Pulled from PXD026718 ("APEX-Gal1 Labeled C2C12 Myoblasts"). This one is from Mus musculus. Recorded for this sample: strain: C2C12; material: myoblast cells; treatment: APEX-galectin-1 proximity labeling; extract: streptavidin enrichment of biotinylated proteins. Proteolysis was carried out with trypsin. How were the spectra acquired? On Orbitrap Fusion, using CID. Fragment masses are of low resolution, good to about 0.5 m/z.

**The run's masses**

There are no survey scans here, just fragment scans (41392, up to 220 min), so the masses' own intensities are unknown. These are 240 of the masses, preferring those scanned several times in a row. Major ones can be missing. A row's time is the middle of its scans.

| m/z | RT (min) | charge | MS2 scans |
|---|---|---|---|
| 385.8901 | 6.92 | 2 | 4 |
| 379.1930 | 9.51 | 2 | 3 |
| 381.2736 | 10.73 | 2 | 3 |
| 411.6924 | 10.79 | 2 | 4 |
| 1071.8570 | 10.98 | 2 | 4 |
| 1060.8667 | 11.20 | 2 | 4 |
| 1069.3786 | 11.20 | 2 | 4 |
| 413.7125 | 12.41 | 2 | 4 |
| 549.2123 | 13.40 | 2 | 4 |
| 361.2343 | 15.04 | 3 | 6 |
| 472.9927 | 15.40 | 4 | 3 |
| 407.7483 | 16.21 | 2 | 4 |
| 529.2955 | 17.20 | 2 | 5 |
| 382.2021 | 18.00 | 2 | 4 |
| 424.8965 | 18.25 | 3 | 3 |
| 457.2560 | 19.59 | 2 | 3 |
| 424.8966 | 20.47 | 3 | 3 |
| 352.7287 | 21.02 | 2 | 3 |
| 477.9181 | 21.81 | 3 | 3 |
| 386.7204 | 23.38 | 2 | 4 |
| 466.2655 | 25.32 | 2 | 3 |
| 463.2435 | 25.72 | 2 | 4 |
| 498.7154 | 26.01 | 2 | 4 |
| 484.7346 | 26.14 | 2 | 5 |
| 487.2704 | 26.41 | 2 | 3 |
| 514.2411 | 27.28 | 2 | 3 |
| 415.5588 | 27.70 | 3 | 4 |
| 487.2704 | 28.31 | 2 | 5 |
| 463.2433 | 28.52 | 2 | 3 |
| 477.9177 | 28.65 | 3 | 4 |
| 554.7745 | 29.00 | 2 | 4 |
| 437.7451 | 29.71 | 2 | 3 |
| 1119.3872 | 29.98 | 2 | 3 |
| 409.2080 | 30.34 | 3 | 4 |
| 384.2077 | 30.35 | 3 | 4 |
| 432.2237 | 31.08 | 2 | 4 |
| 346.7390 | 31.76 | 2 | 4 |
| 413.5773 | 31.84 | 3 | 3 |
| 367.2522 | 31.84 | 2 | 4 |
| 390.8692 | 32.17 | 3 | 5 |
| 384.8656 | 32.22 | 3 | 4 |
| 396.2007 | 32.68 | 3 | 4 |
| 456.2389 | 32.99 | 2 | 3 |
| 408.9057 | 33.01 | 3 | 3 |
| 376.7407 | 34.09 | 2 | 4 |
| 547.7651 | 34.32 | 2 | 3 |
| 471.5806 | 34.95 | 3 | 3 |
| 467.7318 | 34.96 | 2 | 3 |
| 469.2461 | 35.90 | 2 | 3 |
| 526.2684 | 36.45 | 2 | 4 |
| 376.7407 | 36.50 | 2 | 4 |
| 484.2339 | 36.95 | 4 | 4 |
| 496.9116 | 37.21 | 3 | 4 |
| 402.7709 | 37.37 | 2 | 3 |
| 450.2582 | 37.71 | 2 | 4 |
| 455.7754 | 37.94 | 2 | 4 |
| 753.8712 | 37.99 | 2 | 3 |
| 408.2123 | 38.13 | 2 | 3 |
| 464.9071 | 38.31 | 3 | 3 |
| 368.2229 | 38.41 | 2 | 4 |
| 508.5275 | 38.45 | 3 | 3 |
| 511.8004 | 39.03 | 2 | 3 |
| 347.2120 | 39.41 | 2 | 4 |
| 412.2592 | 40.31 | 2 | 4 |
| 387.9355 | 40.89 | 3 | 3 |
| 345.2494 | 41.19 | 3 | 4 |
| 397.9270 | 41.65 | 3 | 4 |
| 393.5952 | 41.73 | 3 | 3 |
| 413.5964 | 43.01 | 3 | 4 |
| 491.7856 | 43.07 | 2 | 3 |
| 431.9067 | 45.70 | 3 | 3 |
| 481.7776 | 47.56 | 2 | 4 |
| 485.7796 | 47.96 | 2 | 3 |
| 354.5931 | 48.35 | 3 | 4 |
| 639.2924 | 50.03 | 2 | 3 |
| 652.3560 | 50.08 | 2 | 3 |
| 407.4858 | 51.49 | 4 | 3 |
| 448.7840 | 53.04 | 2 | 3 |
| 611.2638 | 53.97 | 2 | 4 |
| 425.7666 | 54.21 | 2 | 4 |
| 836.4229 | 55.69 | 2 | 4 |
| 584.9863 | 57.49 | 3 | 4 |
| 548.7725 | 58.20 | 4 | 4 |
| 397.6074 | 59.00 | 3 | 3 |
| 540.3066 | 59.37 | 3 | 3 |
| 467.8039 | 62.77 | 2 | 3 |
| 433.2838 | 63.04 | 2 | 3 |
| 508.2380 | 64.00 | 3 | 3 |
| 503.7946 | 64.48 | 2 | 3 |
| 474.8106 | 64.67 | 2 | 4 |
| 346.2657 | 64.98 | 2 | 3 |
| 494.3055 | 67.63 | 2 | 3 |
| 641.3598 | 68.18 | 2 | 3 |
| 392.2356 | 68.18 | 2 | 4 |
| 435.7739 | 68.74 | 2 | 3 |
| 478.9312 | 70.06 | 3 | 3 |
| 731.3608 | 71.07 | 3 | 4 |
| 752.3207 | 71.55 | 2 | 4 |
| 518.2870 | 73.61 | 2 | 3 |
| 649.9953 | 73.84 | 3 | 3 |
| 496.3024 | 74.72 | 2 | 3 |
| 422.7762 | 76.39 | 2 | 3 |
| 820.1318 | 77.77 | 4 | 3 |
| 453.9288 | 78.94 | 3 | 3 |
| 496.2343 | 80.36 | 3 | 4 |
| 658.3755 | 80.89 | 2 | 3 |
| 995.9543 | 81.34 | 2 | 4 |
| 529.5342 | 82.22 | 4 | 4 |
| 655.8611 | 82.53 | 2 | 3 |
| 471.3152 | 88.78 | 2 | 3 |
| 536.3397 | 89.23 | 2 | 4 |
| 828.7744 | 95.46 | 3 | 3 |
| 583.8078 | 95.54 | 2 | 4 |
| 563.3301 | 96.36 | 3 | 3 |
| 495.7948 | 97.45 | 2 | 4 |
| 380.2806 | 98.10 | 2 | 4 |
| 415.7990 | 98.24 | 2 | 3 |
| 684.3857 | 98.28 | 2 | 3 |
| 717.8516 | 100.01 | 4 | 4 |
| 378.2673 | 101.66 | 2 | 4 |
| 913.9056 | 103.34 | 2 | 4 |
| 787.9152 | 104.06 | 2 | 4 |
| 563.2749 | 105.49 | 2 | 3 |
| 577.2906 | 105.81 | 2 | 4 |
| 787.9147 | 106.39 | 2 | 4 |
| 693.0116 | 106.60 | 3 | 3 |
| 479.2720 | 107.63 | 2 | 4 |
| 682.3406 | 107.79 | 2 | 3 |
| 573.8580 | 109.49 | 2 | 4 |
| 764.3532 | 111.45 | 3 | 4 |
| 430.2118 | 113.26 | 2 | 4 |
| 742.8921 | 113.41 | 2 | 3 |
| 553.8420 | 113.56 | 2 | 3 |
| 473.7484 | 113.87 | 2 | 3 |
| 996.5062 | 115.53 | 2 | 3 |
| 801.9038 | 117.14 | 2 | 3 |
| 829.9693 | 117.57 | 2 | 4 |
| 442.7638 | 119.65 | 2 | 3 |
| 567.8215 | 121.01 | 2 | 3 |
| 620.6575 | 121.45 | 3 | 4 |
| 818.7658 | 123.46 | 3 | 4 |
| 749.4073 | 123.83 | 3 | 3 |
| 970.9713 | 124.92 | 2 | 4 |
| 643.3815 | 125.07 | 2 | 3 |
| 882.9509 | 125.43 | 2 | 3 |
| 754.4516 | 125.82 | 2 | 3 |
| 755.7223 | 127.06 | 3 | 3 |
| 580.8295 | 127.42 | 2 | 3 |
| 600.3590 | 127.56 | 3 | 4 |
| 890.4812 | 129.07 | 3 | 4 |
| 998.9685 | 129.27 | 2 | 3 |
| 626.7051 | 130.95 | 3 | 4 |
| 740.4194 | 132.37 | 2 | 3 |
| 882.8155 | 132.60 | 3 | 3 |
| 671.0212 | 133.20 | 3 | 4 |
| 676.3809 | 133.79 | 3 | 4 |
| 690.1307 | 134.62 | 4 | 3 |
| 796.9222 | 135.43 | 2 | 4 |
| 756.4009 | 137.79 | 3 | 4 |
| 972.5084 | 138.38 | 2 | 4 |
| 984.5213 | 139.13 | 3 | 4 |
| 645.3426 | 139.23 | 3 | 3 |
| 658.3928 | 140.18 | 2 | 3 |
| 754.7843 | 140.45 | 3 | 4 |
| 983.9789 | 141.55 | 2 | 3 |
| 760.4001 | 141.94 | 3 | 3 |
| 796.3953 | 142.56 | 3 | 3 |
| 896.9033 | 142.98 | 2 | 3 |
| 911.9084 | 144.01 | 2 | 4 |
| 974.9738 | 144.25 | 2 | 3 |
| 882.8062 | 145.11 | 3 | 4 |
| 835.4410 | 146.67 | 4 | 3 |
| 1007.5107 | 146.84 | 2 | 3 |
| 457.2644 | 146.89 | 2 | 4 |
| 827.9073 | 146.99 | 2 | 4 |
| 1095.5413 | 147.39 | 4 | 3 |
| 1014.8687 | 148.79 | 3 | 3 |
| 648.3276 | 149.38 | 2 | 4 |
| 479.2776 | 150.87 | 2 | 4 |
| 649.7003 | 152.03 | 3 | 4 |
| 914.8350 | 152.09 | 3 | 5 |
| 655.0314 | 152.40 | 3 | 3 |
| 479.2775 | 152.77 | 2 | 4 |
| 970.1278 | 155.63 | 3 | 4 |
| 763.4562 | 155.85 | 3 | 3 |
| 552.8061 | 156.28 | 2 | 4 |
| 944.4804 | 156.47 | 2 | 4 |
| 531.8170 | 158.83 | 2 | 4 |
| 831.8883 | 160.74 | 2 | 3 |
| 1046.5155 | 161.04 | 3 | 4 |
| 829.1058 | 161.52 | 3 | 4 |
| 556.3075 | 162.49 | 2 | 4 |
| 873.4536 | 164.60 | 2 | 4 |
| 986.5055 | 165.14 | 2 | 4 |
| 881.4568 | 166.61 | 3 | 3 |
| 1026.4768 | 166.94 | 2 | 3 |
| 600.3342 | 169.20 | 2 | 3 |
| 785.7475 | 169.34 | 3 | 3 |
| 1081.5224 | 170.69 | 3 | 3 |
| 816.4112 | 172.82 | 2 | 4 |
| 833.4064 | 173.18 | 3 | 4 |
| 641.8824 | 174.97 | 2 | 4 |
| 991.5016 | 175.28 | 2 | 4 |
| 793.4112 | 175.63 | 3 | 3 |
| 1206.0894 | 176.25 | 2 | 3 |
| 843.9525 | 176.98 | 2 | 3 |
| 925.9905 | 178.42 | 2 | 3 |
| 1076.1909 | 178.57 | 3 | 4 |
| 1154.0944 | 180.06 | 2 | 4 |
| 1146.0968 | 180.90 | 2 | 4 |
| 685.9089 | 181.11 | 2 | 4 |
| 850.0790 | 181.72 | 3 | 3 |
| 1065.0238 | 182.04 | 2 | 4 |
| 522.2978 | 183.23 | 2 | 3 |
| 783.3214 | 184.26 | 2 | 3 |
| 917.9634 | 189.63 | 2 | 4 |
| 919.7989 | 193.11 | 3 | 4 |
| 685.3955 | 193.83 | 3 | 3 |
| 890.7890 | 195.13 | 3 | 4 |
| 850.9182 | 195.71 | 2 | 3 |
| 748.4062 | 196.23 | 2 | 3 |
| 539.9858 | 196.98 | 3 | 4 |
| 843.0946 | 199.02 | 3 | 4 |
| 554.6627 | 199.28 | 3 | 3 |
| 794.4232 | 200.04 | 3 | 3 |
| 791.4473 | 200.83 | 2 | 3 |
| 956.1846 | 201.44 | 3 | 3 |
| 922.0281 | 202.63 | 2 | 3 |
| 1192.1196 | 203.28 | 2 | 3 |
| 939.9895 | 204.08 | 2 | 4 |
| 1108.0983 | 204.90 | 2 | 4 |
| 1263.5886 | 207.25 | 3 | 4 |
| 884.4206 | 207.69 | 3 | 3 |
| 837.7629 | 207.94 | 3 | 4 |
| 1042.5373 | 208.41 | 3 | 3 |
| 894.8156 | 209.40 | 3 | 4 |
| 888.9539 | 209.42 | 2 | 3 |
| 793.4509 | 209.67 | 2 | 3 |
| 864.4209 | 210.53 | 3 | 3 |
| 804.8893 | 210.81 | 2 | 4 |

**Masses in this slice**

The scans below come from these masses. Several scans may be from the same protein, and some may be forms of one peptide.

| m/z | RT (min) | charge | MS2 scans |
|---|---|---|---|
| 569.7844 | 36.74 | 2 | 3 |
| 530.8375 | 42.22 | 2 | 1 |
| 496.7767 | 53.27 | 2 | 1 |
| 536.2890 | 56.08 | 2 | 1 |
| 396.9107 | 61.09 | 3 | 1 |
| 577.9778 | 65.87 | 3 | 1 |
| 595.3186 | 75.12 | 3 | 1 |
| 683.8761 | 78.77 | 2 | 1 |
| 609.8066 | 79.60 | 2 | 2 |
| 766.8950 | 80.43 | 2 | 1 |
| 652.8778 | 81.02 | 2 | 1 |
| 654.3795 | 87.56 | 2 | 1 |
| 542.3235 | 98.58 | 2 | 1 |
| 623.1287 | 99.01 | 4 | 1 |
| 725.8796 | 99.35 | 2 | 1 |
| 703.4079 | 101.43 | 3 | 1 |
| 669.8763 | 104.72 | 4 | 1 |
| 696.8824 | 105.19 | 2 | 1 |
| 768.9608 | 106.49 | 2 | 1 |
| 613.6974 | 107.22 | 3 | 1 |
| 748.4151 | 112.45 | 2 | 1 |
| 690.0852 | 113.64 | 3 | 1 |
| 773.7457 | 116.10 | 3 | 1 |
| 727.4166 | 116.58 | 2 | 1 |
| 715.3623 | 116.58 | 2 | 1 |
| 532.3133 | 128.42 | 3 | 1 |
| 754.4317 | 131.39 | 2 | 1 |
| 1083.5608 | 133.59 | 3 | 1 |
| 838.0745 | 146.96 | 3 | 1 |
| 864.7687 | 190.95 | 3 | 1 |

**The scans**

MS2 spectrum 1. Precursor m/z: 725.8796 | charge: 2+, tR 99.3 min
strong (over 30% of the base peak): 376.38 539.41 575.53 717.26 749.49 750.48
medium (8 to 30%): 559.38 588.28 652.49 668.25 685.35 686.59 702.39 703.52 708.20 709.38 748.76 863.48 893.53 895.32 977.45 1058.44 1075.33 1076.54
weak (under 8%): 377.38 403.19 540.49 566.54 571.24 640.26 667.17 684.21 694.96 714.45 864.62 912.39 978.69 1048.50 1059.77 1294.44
Hits:
* WDTANNPLYK(+229.16) (99%)
Marked peaks:
y1	376.38
y1 13C	377.38
b3	403.19
y2	539.41
y2 13C	540.49
y8-H2O^2	566.54
b5-NH3	571.24
y8^2	575.53
b5	588.28
y3	652.49
b6-H2O	684.21
b6-NH3	685.35
b6	702.39
b6 13C	703.52
precursor-H2O^2	717.26
y4	749.49
y4 13C	750.48
y5	863.48
y5 13C	864.62
b8-NH3	895.32
b8	912.39
y6	977.45
y7	1048.50
b9-NH3	1058.44
b9	1075.33

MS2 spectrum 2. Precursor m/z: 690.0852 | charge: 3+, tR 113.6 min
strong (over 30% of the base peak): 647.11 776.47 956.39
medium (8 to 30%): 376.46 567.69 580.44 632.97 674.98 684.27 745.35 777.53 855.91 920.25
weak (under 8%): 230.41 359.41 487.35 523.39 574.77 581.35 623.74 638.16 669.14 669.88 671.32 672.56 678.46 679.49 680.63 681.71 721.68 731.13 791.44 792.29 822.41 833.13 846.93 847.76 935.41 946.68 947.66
Hits:
* (+229.16)-EQSFTIK(+229.16)PVGFK(+229.16) (99%)
Marked peaks:
y1	376.46
b2	487.35
y2	523.39
y6^2	567.69
y3	580.44
y3 13C	581.35
b7^2	647.11
precursor-H2O^3	684.27
b4	721.68
b9^2	745.35
y5	776.47
y5 13C	777.53
b5	822.41
y11^2	855.91

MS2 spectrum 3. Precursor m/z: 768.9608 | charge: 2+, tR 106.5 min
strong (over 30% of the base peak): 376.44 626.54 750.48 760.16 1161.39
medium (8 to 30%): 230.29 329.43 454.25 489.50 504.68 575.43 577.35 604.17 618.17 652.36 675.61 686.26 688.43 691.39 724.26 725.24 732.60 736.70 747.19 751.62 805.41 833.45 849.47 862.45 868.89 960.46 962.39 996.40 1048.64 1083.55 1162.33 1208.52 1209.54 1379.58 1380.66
Hits:
* (+229.16)-VTFNSALAQK(+229.16) (99%)
Marked peaks:
b1	329.43
y1	376.44
y3	575.43
b3	577.35
y4	688.43
b4	691.39
a5	750.48
precursor-H2O^2	760.16
b6	849.47
y7	960.46
b7	962.39
b9	1161.39
b9 13C	1162.33
y9	1208.52
y9 13C	1209.54

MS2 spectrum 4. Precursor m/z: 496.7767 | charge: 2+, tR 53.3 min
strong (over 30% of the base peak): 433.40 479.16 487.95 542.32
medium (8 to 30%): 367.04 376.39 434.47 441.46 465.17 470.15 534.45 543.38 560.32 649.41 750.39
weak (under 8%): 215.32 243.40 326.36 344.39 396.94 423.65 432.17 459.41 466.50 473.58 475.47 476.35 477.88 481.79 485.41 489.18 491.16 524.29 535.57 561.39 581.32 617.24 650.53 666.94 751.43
Hits:
* ELTDTGK(+229.16) (99%)
Marked peaks:
a2	215.32
b3-H2O	326.36
b3	344.39
y5-H2O^2	367.04
y1	376.39
y2	433.40
y2 13C	434.47
b4	459.41
precursor-H2O^2	487.95
y3	534.45
y3 13C	535.57
b5-H2O	542.32
b5-H2O 13C	543.38
b5	560.32
b5 13C	561.39
b6	617.24
y4	649.41
y4 13C	650.53
y5	750.39
y5 13C	751.43

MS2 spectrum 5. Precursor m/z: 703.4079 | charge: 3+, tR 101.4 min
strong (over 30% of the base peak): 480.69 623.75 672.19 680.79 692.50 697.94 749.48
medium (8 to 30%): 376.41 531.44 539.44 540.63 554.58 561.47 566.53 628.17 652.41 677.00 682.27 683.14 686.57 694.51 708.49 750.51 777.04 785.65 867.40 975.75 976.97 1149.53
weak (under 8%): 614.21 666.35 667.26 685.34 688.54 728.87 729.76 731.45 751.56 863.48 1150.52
Relative to scan 1, the neutral mass is about 657.46 Da heavier. Recurring here: scan 1's y1, y2, y3, y4 and y5.
Hits:
* (+229.16)-AK(+229.16)WDTANNPLYK(+229.16) (99%)
Marked peaks:
y1	376.41
b4^2	480.69
y2	539.44
y2 13C	540.63
b6^2 or y8-H2O^2	566.53
b7^2	623.75
y3	652.41
b8^2	680.79
b9^2	728.87
y4-H2O	731.45
y4	749.48
y4 13C	750.51
b10^2	785.65
y5	863.48
b11^2	867.40
y8	1149.53
y8 13C	1150.52

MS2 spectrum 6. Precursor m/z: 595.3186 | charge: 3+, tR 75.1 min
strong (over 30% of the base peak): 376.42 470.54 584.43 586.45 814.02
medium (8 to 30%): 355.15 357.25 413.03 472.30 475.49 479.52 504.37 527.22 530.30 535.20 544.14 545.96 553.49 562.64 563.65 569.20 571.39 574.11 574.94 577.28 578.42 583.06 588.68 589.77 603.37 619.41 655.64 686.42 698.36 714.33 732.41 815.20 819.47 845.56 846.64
Hits:
* (+229.16)-YC(+57.02)RDDIEQVK(+229.16) (99%)
Marked peaks:
y1	376.42
b4^2	413.03
b5^2	470.54
y2	475.49
b2	553.49
y3-NH3	586.45
y3	603.37
b8^2	655.64
y4	732.41
y5	845.56
y5 13C	846.64

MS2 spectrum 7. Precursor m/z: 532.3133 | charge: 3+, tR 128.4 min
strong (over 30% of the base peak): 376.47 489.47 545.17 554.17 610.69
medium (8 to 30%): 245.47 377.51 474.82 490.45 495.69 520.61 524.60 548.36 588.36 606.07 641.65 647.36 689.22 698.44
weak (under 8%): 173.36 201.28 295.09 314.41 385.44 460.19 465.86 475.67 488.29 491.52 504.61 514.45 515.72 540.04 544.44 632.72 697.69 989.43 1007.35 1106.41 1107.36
Hits:
* SLIAYVGDSTVLK(+229.16) (99%)
Marked peaks:
b2	201.28
y2^2	245.47
b3	314.41
y1	376.47
y1 13C	377.51
b4	385.44
y7-H2O^2	465.86
y7^2	474.82
y2	489.47
y2 13C	490.45
b10-H2O^2 or b10-NH3^2	495.69
b10^2	504.61
y8^2	524.60
b11-H2O^2	545.17
b5	548.36
b11^2	554.17
y3	588.36
y9^2	606.07
b12^2	610.69
y10^2	641.65
b6	647.36
b10-H2O	989.43
b10	1007.35
b11	1106.41
b11 13C	1107.36

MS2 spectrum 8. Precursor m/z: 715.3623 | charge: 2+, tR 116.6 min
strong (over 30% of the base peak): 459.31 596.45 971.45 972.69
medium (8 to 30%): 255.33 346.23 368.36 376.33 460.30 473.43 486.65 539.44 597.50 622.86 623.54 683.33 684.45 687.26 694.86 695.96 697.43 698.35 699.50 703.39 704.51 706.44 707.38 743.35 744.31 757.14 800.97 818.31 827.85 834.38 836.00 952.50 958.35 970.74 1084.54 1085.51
Hits:
* NAC(+57.02)LPMFGYK(+229.16) (99%)
Marked peaks:
b3	346.23
y1	376.33
b4	459.31
b4 13C	460.30
y2	539.44
y3	596.45
y8^2	622.86
b6	687.26
precursor-H2O^2	706.44
b7	834.38
y6	971.45
y7	1084.54
y7 13C	1085.51

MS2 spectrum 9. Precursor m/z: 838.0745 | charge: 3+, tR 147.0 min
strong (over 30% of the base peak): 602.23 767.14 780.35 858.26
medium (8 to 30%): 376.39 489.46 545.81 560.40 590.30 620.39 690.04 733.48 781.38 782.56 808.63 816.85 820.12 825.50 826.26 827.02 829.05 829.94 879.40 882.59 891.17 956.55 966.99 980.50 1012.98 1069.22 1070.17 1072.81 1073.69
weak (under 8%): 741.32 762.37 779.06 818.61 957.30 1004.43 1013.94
Hits:
* (+229.16)-DAPEGGFDAIMQATVC(+57.02)DEK(+229.16) (90%)
Marked peaks:
y1	376.39
y8^2	590.30
b10^2	602.23
y3	620.39
y4-H2O	762.37
b13^2	767.14
y4	780.35
y4 13C	781.38
b14-H2O^2	808.63
b15-H2O^2	858.26
y5	879.40
y6	980.50
b17^2	1004.43
b18^2	1069.22

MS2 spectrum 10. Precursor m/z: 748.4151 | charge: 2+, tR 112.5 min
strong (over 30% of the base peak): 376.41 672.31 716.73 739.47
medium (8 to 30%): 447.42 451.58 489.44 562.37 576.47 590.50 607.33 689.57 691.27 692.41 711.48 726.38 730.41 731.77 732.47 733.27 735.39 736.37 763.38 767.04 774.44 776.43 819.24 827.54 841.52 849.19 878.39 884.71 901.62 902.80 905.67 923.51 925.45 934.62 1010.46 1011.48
Hits:
* IGDTVSFSIEAK(+229.16) (99%)
Marked peaks:
y1	376.41
y2	447.42
y3	576.47
y4	689.57
precursor-H2O^2	739.47
y5	776.43
y6-H2O	905.67
y6	923.51

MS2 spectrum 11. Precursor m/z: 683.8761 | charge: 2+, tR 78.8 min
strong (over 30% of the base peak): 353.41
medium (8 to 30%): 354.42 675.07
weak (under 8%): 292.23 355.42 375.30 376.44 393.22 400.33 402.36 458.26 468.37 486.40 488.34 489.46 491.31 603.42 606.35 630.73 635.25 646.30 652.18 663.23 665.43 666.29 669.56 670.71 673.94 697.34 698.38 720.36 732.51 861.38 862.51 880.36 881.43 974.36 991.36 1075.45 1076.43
Hits:
* YQTIEENIK(+229.16) (99%)
Marked peaks:
b2	292.23
y1	376.44
b4-H2O	488.34
precursor-H2O^2	675.07
y4	732.51
b8	991.36
y7	1075.45
y7 13C	1076.43

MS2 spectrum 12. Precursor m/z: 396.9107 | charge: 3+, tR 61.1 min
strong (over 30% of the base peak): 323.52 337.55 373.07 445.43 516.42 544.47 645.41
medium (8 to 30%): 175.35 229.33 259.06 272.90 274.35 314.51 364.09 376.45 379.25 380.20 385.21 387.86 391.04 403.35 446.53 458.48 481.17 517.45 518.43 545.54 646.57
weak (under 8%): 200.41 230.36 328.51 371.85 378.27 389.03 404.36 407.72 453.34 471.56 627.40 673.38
Hits:
* SK(+229.16)VELEVR (98%)
Marked peaks:
y1	175.35
y4^2	259.06
b3^2	272.90
y2	274.35
y5^2	323.52
b4^2	337.55
y6^2	373.07
precursor-H2O^3	391.04
y3	403.35
y3 13C	404.36
b2	445.43
b2 13C	446.53
b6^2	458.48
y4	516.42
y4 13C	517.45
b3	544.47
b3 13C	545.54
y5	645.41
y5 13C	646.57
b4	673.38

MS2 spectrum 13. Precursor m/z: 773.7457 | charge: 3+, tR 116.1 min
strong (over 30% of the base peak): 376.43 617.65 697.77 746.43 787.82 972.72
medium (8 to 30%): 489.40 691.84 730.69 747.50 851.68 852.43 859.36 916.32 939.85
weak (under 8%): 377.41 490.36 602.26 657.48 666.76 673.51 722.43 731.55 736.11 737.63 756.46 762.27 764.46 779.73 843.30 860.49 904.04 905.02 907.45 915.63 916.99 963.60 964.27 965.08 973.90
Hits:
* NDPDAGK(+229.16)EFEQIEQLK(+229.16) (99%)
Marked peaks:
y1	376.43
y1 13C	377.41
y2	489.40
y2 13C	490.36
b9^2	602.26
y3	617.65
b10^2	666.76
y14^3	697.77
b11^2	730.69
y4	746.43
y4 13C	747.50
b12^2	787.82
b13^2	851.68
y5	859.36
y5 13C	860.49
y11^2	904.04
b14^2	916.32
y12^2	939.85
b15^2	972.72

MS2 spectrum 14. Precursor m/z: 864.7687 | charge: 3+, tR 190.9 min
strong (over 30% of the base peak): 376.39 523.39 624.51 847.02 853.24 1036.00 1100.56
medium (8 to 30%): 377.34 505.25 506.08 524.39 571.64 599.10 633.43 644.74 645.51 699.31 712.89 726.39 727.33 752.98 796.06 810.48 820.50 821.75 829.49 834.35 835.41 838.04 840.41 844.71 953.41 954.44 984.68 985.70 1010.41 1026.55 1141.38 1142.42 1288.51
Hits:
* (+229.16)-GPDDLLLGMFYDTDDATFK(+229.16) (99%)
Marked peaks:
y1	376.39
y1 13C	377.34
y2-H2O	505.25
y2	523.39
y2 13C	524.39
b9^2 or y8^2	571.64
y3	624.51
b10^2	644.74
y10^2 or b11^2	726.39
b5	727.33
y5	810.48
y12^2	820.50
b13^2	834.35
b6	840.41
b7	953.41
b7 13C	954.44
b8	1010.41
y7	1026.55
y8 or b9	1141.38
b10	1288.51

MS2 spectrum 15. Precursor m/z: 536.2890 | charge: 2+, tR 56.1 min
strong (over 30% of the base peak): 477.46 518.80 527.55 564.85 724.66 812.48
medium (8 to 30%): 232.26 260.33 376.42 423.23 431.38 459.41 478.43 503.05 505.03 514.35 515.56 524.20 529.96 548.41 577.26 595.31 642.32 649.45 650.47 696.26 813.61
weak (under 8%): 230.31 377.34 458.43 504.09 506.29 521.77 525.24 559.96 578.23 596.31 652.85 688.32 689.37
Hits:
* C(+57.02)VYTATK(+229.16) (99%)
Marked peaks:
a2	232.26
y1	376.42
y1 13C	377.34
b3	423.23
y2-H2O	459.41
y2	477.46
y2 13C	478.43
b4-H2O	506.29
b4	524.20
b4 13C	525.24
precursor-H2O^2	527.55
y3	548.41
b5-H2O	577.26
b5-H2O 13C	578.23
b5	595.31
b5 13C	596.31
y4	649.45
y4 13C	650.47
b6	696.26
y5	812.48
y5 13C	813.61

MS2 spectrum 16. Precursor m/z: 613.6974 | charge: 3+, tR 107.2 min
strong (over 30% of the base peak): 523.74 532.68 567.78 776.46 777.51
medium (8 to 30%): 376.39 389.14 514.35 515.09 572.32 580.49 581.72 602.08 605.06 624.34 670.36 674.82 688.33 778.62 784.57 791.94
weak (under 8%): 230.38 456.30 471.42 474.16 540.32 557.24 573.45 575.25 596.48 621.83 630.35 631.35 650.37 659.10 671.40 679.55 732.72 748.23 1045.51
Against scan 2, the neutral mass is about 229.16 Da lighter. Recurring here: that scan's y1, y3, y5 and y6^2. Shifted by that mass, divided by the ion's charge: scan 2's b7^2 to 532.68, b9^2 to 630.35.
Hits:
* EQSFTIK(+229.16)PVGFK(+229.16) (99%)
Marked peaks:
y1	376.39
y5^2	389.14
b4-H2O	474.16
b7-H2O^2 or y2	523.74
b7^2	532.68
y6^2	567.78
b8-H2O^2 or b8-NH3^2	572.32
b5-H2O	575.25
y3	580.49
y7^2	624.34
b9^2	630.35
b10^2	659.10
y8^2	674.82
y4	679.55
b6-H2O	688.33
b11^2	732.72
y9^2	748.23
y5	776.46
y5 13C	777.51
y10^2	791.94

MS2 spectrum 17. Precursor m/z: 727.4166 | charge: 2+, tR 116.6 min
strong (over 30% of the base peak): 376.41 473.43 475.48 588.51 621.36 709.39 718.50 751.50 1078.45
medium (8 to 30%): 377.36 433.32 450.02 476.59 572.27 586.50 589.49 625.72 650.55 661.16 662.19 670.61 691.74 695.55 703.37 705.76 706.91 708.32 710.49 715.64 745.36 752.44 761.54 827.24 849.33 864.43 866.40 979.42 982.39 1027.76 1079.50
Hits:
* NPQSYLYLVK(+229.16) (99%)
Marked peaks:
y1	376.41
y1 13C	377.36
y2	475.48
y2 13C	476.59
b5-H2O	572.27
y3	588.51
y3 13C	589.49
y9^2	670.61
b6	703.37
precursor-H2O^2	718.50
y4	751.50
y4 13C	752.44
b7-NH3	849.33
y5	864.43
b7	866.40
b8	979.42
y6	1027.76
b9	1078.45
b9 13C	1079.50

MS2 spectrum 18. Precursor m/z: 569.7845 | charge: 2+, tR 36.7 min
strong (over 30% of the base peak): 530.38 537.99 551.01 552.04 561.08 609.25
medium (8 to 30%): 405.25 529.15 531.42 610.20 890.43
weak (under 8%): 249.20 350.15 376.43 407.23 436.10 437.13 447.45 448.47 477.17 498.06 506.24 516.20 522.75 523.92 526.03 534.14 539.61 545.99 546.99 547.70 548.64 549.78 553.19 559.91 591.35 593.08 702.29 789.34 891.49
Hits: no peptide assigned

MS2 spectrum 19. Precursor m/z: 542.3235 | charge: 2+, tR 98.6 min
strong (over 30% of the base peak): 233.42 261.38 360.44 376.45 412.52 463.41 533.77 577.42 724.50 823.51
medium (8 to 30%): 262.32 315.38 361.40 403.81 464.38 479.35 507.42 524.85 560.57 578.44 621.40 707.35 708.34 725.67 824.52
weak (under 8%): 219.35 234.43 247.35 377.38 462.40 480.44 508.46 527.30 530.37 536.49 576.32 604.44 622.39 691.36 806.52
Hits:
* FIVFNSK(+229.16) (98%)
Marked peaks:
a2	233.42
b2	261.38
b3	360.44
b3 13C	361.40
y1	376.45
y1 13C	377.38
y5^2	412.52
y2	463.41
y2 13C	464.38
a4	479.35
b4	507.42
b4 13C	508.46
precursor-H2O^2	533.77
y3	577.42
y3 13C	578.44
b5-NH3	604.44
b5	621.40
b5 13C	622.39
b6-NH3	691.36
b6	708.34
y4	724.50
y4 13C	725.67
y5-NH3	806.52
y5	823.51
y5 13C	824.52

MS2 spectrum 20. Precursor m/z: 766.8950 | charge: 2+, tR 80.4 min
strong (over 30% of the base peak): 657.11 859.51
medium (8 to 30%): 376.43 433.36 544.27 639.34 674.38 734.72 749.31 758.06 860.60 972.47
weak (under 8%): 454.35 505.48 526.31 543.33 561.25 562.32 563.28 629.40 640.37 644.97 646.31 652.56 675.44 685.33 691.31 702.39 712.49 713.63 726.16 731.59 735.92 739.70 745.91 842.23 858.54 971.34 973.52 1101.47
Hits:
* YGPNELPAEEGK(+229.16) (99%)
Marked peaks:
y1	376.43
y2	433.36
b5-H2O	543.33
b5-NH3	544.27
b5	561.25
y3	562.32
y3 13C	563.28
a6	646.31
y10^2	657.11
b6	674.38
b6 13C	675.44
y4	691.31
precursor-H2O^2	758.06
y6	859.51
y6 13C	860.60
b9	971.34
y7	972.47
y7 13C	973.52

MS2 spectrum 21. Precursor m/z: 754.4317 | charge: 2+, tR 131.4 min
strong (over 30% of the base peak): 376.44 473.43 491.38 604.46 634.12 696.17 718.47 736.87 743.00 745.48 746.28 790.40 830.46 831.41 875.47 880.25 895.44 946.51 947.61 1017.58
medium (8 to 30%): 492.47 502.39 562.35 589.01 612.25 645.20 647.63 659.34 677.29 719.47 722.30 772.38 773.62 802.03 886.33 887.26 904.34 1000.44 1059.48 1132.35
Hits:
* LTAYLDLNLDK(+229.16) (99%)
Marked peaks:
y1	376.44
y2	491.38
y2 13C	492.47
b5	562.35
y3	604.46
y8^2	612.25
y9^2	647.63
b6-H2O	659.34
b6	677.29
y4	718.47
y4 13C	719.47
precursor-H2O^2	745.48
b7-H2O	772.38
b7	790.40
y5	831.41
b8-H2O	886.33
b8	904.34
y6	946.51
y6 13C	947.61
b9-NH3	1000.44
b9	1017.58
y7	1059.48
b10	1132.35

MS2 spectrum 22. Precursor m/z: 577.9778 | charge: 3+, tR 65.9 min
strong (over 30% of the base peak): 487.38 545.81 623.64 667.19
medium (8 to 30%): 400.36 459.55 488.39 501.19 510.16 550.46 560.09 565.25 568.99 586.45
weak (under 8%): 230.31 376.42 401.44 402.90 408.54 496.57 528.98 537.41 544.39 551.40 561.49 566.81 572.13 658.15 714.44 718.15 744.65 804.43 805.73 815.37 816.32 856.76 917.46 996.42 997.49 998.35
Hits:
* (+229.16)-GSGSSAQITQVSPQR (99%)
Marked peaks:
y3	400.36
y3 13C	401.44
b7^2	402.90
y7^2	408.54
b8^2	459.55
y4	487.38
y4 13C	488.39
b9^2	510.16
y9^2	528.98
b10-H2O^2 or b10-NH3^2	565.25
precursor-H2O^3	572.13
y5	586.45
b11^2	623.64
b12^2	667.19
y6	714.44
b7	804.43
y7	815.37
y7 13C	816.32
b8	917.46

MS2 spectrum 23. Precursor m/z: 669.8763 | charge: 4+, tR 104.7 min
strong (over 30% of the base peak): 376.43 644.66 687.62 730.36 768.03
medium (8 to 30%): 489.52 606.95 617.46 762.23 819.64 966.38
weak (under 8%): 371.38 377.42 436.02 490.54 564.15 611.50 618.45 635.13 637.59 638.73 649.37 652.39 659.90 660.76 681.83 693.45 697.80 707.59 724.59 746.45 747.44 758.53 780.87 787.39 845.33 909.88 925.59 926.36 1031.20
Relative to scan 13, this peptide measures about 357.26 Da heavier. Shared peaks include that scan's y1, y2, y3 and y4. Shifted by that mass, divided by the ion's charge: scan 13's b12^2 to 966.38 (b13^2 here).
Hits:
* K(+229.16)NDPDAGK(+229.16)EFEQIEQLK(+229.16) (50%)
* (+229.16)-KNDPDAGK(+229.16)EFEQIEQLK(+229.16) (40%)
Marked peaks (first sequence):
y1	376.43
y1 13C	377.42
y2	489.52
y2 13C	490.54
b12^3	606.95
y3	617.46
y3 13C	618.45
b13^3	644.66
b14^3	687.62
b15^3	730.36
y4	746.45
y4 13C	747.44
b16-H2O^3 or b16-NH3^3	762.23
b16^3	768.03
b13^2	966.38

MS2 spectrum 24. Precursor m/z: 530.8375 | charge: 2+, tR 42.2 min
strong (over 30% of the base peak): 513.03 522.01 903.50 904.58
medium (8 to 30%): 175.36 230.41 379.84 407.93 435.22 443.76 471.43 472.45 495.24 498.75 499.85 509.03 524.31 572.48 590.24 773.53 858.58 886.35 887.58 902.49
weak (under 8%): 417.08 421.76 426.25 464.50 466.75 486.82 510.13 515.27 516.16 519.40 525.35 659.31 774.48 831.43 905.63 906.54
Hits:
* K(+229.16)LTSNLR (45%)
Marked peaks:
y1	175.36
b2	471.43
precursor-H2O^2	522.01
b3	572.48
y5	590.24
b4	659.31
b5	773.53
b5 13C	774.48
a6	858.58

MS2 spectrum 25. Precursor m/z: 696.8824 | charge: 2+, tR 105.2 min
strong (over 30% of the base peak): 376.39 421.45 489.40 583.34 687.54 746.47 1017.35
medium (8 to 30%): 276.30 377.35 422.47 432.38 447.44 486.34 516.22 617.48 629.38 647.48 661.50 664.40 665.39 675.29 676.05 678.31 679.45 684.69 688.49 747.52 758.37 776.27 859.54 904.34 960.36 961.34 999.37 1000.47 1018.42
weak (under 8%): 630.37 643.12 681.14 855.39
Compared with scan 13, this peptide measures about 926.47 Da lighter. The peaks in common include that scan's y1, y2, y3, y4 and y5.
Hits:
* EFEQIEQLK(+229.16) (99%)
Marked peaks:
y1	376.39
y1 13C	377.35
y5-H2O^2	421.45
y2	489.40
b4-H2O	516.22
y3	617.48
b5-H2O	629.38
b5	647.48
precursor-H2O^2	687.54
y4	746.47
y4 13C	747.52
b6-H2O	758.37
b6	776.27
y5	859.54
b7	904.34
b8-H2O	999.37
b8	1017.35
b8 13C	1018.42

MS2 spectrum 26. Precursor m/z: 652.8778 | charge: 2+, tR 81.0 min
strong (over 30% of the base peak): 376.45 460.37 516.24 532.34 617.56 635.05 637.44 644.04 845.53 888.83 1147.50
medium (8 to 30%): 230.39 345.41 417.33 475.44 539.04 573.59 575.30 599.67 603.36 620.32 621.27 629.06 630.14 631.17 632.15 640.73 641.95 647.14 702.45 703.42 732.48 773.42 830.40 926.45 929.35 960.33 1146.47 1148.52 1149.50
Relative to scan 6, the neutral mass is about 479.19 Da lighter. Recurring here: scan 6's y1, y2, y3, y4 and y5.
Hits:
* (+229.16)-DDIEQVK(+229.16) (99%)
Marked peaks:
b1	345.41
y1	376.45
b2	460.37
y2	475.44
b3	573.59
y3	603.36
precursor-H2O^2	644.04
b4	702.45
b4 13C	703.42
y4	732.48
b5	830.40
y5	845.53
b6	929.35

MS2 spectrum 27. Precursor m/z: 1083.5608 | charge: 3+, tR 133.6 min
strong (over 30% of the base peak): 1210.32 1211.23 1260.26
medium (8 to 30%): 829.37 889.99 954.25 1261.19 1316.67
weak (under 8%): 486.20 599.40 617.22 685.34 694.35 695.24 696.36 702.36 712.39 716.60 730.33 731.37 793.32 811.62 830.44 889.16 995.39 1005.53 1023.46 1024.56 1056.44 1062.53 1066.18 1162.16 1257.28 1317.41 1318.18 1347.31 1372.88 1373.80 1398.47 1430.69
Hits:
* SSEEALIVPPDAVAVDC(+57.02)K(+229.16)DPGDVVPVGQR (90%)
Marked peaks:
b6	617.22
b7-H2O	712.39
b7	730.33
b7 13C	731.37
b8	829.37
b8 13C	830.44
y21^2	1210.32
y22^2	1260.26
y23^2	1316.67
b24^2	1347.31

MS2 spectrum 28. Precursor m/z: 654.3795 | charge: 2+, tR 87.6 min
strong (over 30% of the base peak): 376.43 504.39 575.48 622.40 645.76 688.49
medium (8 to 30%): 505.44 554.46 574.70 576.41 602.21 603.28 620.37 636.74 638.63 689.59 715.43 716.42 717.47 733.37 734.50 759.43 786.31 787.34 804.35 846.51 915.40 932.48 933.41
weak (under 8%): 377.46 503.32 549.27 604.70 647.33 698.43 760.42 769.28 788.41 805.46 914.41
Against scan 3, the neutral mass is about 229.16 Da lighter. The peaks in common include that scan's y1, y3 and y4. Shifted by that mass: that scan's b6 to 620.37, b7 to 733.37, b9 to 932.48.
Hits:
* VTFNSALAQK(+229.16) (99%)
Marked peaks:
y1	376.43
y1 13C	377.46
y2	504.39
y2 13C	505.44
b5	549.27
y8^2	554.46
y3	575.48
y3 13C	576.41
b6-H2O	602.21
b6	620.37
precursor-H2O^2	645.76
y4	688.49
y4 13C	689.59
b7-H2O	715.43
b7-NH3	716.42
b7-NH3 13C	717.47
b7	733.37
b7 13C	734.50
y5	759.43
y5 13C	760.42
b8-NH3	787.34
b8-NH3 13C	788.41
b8	804.35
b8 13C	805.46
y6	846.51
b9-H2O	914.41
b9-NH3	915.40
b9	932.48
b9 13C	933.41

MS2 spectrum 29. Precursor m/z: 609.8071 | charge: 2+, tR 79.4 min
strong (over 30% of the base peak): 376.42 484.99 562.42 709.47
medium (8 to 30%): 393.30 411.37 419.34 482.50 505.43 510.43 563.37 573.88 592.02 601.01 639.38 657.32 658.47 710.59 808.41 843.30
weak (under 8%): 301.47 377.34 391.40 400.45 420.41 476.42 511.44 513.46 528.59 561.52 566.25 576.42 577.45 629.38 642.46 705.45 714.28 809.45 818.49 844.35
Hits:
* YSC(+57.02)VFGEK(+229.16) (99%)
Marked peaks:
y1	376.42
y1 13C	377.34
b3-H2O	393.30
b3	411.37
y6^2	484.99
y2	505.43
b4	510.43
b4 13C	511.44
y3	562.42
y3 13C	563.37
precursor-H2O^2	601.01
a5	629.38
b5-H2O	639.38
b5	657.32
b5 13C	658.47
y4	709.47
y4 13C	710.59
b6	714.28
y5	808.41
y5 13C	809.45
b7	843.30
b7 13C	844.35

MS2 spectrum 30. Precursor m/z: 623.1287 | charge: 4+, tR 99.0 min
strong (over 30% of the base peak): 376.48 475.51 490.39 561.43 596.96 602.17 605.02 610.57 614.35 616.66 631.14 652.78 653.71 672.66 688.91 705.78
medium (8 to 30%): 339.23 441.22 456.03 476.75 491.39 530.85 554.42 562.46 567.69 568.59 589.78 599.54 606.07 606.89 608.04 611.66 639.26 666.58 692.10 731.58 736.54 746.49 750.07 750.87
Hits: no peptide assigned

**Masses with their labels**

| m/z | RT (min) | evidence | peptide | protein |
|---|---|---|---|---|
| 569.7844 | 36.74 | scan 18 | unlabelled | - |
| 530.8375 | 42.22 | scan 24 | K(+229.16)LTSNLR (only a guess) | Itgb3 (or a close relative), if the peptide is right |
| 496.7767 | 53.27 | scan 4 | ELTDTGK(+229.16) | Itgb3 |
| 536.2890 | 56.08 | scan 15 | C(+57.02)VYTATK(+229.16) | Emb |
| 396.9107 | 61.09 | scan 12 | SK(+229.16)VELEVR | Itgb3 |
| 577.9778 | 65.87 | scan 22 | (+229.16)-GSGSSAQITQVSPQR | Itgb3 |
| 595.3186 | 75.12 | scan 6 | (+229.16)-YC(+57.02)RDDIEQVK(+229.16) | Itgb3 |
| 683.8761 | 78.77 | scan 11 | YQTIEENIK(+229.16) | Itm2b |
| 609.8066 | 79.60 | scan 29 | YSC(+57.02)VFGEK(+229.16) | Emb |
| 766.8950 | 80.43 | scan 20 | YGPNELPAEEGK(+229.16) | Atp2a1 |
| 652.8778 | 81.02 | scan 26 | (+229.16)-DDIEQVK(+229.16) | Itgb3 |
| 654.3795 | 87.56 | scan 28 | VTFNSALAQK(+229.16) | Itm2b |
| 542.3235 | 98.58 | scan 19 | FIVFNSK(+229.16) | Emb (or a close relative) |
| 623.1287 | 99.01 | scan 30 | unlabelled | - |
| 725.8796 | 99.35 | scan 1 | WDTANNPLYK(+229.16) | Itgb3 |
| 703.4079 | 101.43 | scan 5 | (+229.16)-AK(+229.16)WDTANNPLYK(+229.16) | Itgb3 |
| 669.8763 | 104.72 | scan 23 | K(+229.16)NDPDAGK(+229.16)EFEQIEQLK(+229.16) (site uncertain) | Emb |
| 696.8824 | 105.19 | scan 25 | EFEQIEQLK(+229.16) | Emb |
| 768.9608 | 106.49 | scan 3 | (+229.16)-VTFNSALAQK(+229.16) | Itm2b |
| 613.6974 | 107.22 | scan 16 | EQSFTIK(+229.16)PVGFK(+229.16) | Itgb3 |
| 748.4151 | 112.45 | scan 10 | IGDTVSFSIEAK(+229.16) | Itgb3 |
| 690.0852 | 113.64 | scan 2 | (+229.16)-EQSFTIK(+229.16)PVGFK(+229.16) | Itgb3 |
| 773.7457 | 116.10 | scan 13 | NDPDAGK(+229.16)EFEQIEQLK(+229.16) | Emb |
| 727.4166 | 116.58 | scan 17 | NPQSYLYLVK(+229.16) | Myo1c |
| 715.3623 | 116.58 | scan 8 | NAC(+57.02)LPMFGYK(+229.16) | Itgb3 |
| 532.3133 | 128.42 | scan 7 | SLIAYVGDSTVLK(+229.16) | Emb |
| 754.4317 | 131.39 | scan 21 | LTAYLDLNLDK(+229.16) | Itm2b |
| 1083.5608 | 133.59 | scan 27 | SSEEALIVPPDAVAVDC(+57.02)K(+229.16)DPGDVVPVGQR | Itm2b |
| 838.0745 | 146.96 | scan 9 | (+229.16)-DAPEGGFDAIMQATVC(+57.02)DEK(+229.16) | Itgb3 |
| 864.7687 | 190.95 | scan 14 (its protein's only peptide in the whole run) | (+229.16)-GPDDLLLGMFYDTDDATFK(+229.16) | Cd302 (rests on one peptide) |

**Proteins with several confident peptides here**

- Scans 1, 2, 4, 5, 6, 8, 9, 10, 12, 16, 22 and 26: 11 peptides of Integrin beta-3 (Itgb3, O54890). These scans cover residues 98-112, 207-216, 242-260, 378-385, 416-427, 436-447, 659-675 and 762-773 of its 787 residues. Scan 24 may belong here too.
- Scans 3, 11, 21, 27 and 28: 4 peptides of Integral membrane protein 2B (Itm2b, O89051). These scans cover residues 4-13, 22-50, 112-120 and 153-163 of its 266 residues.
- Scans 7, 13, 15, 19, 23, 25 and 29: 7 peptides of Embigin (Emb, P21995). These scans cover residues 89-95, 132-138, 143-150, 169-181 and 292-308 of its 330 residues. 1 of the peptides could also come from a close relative.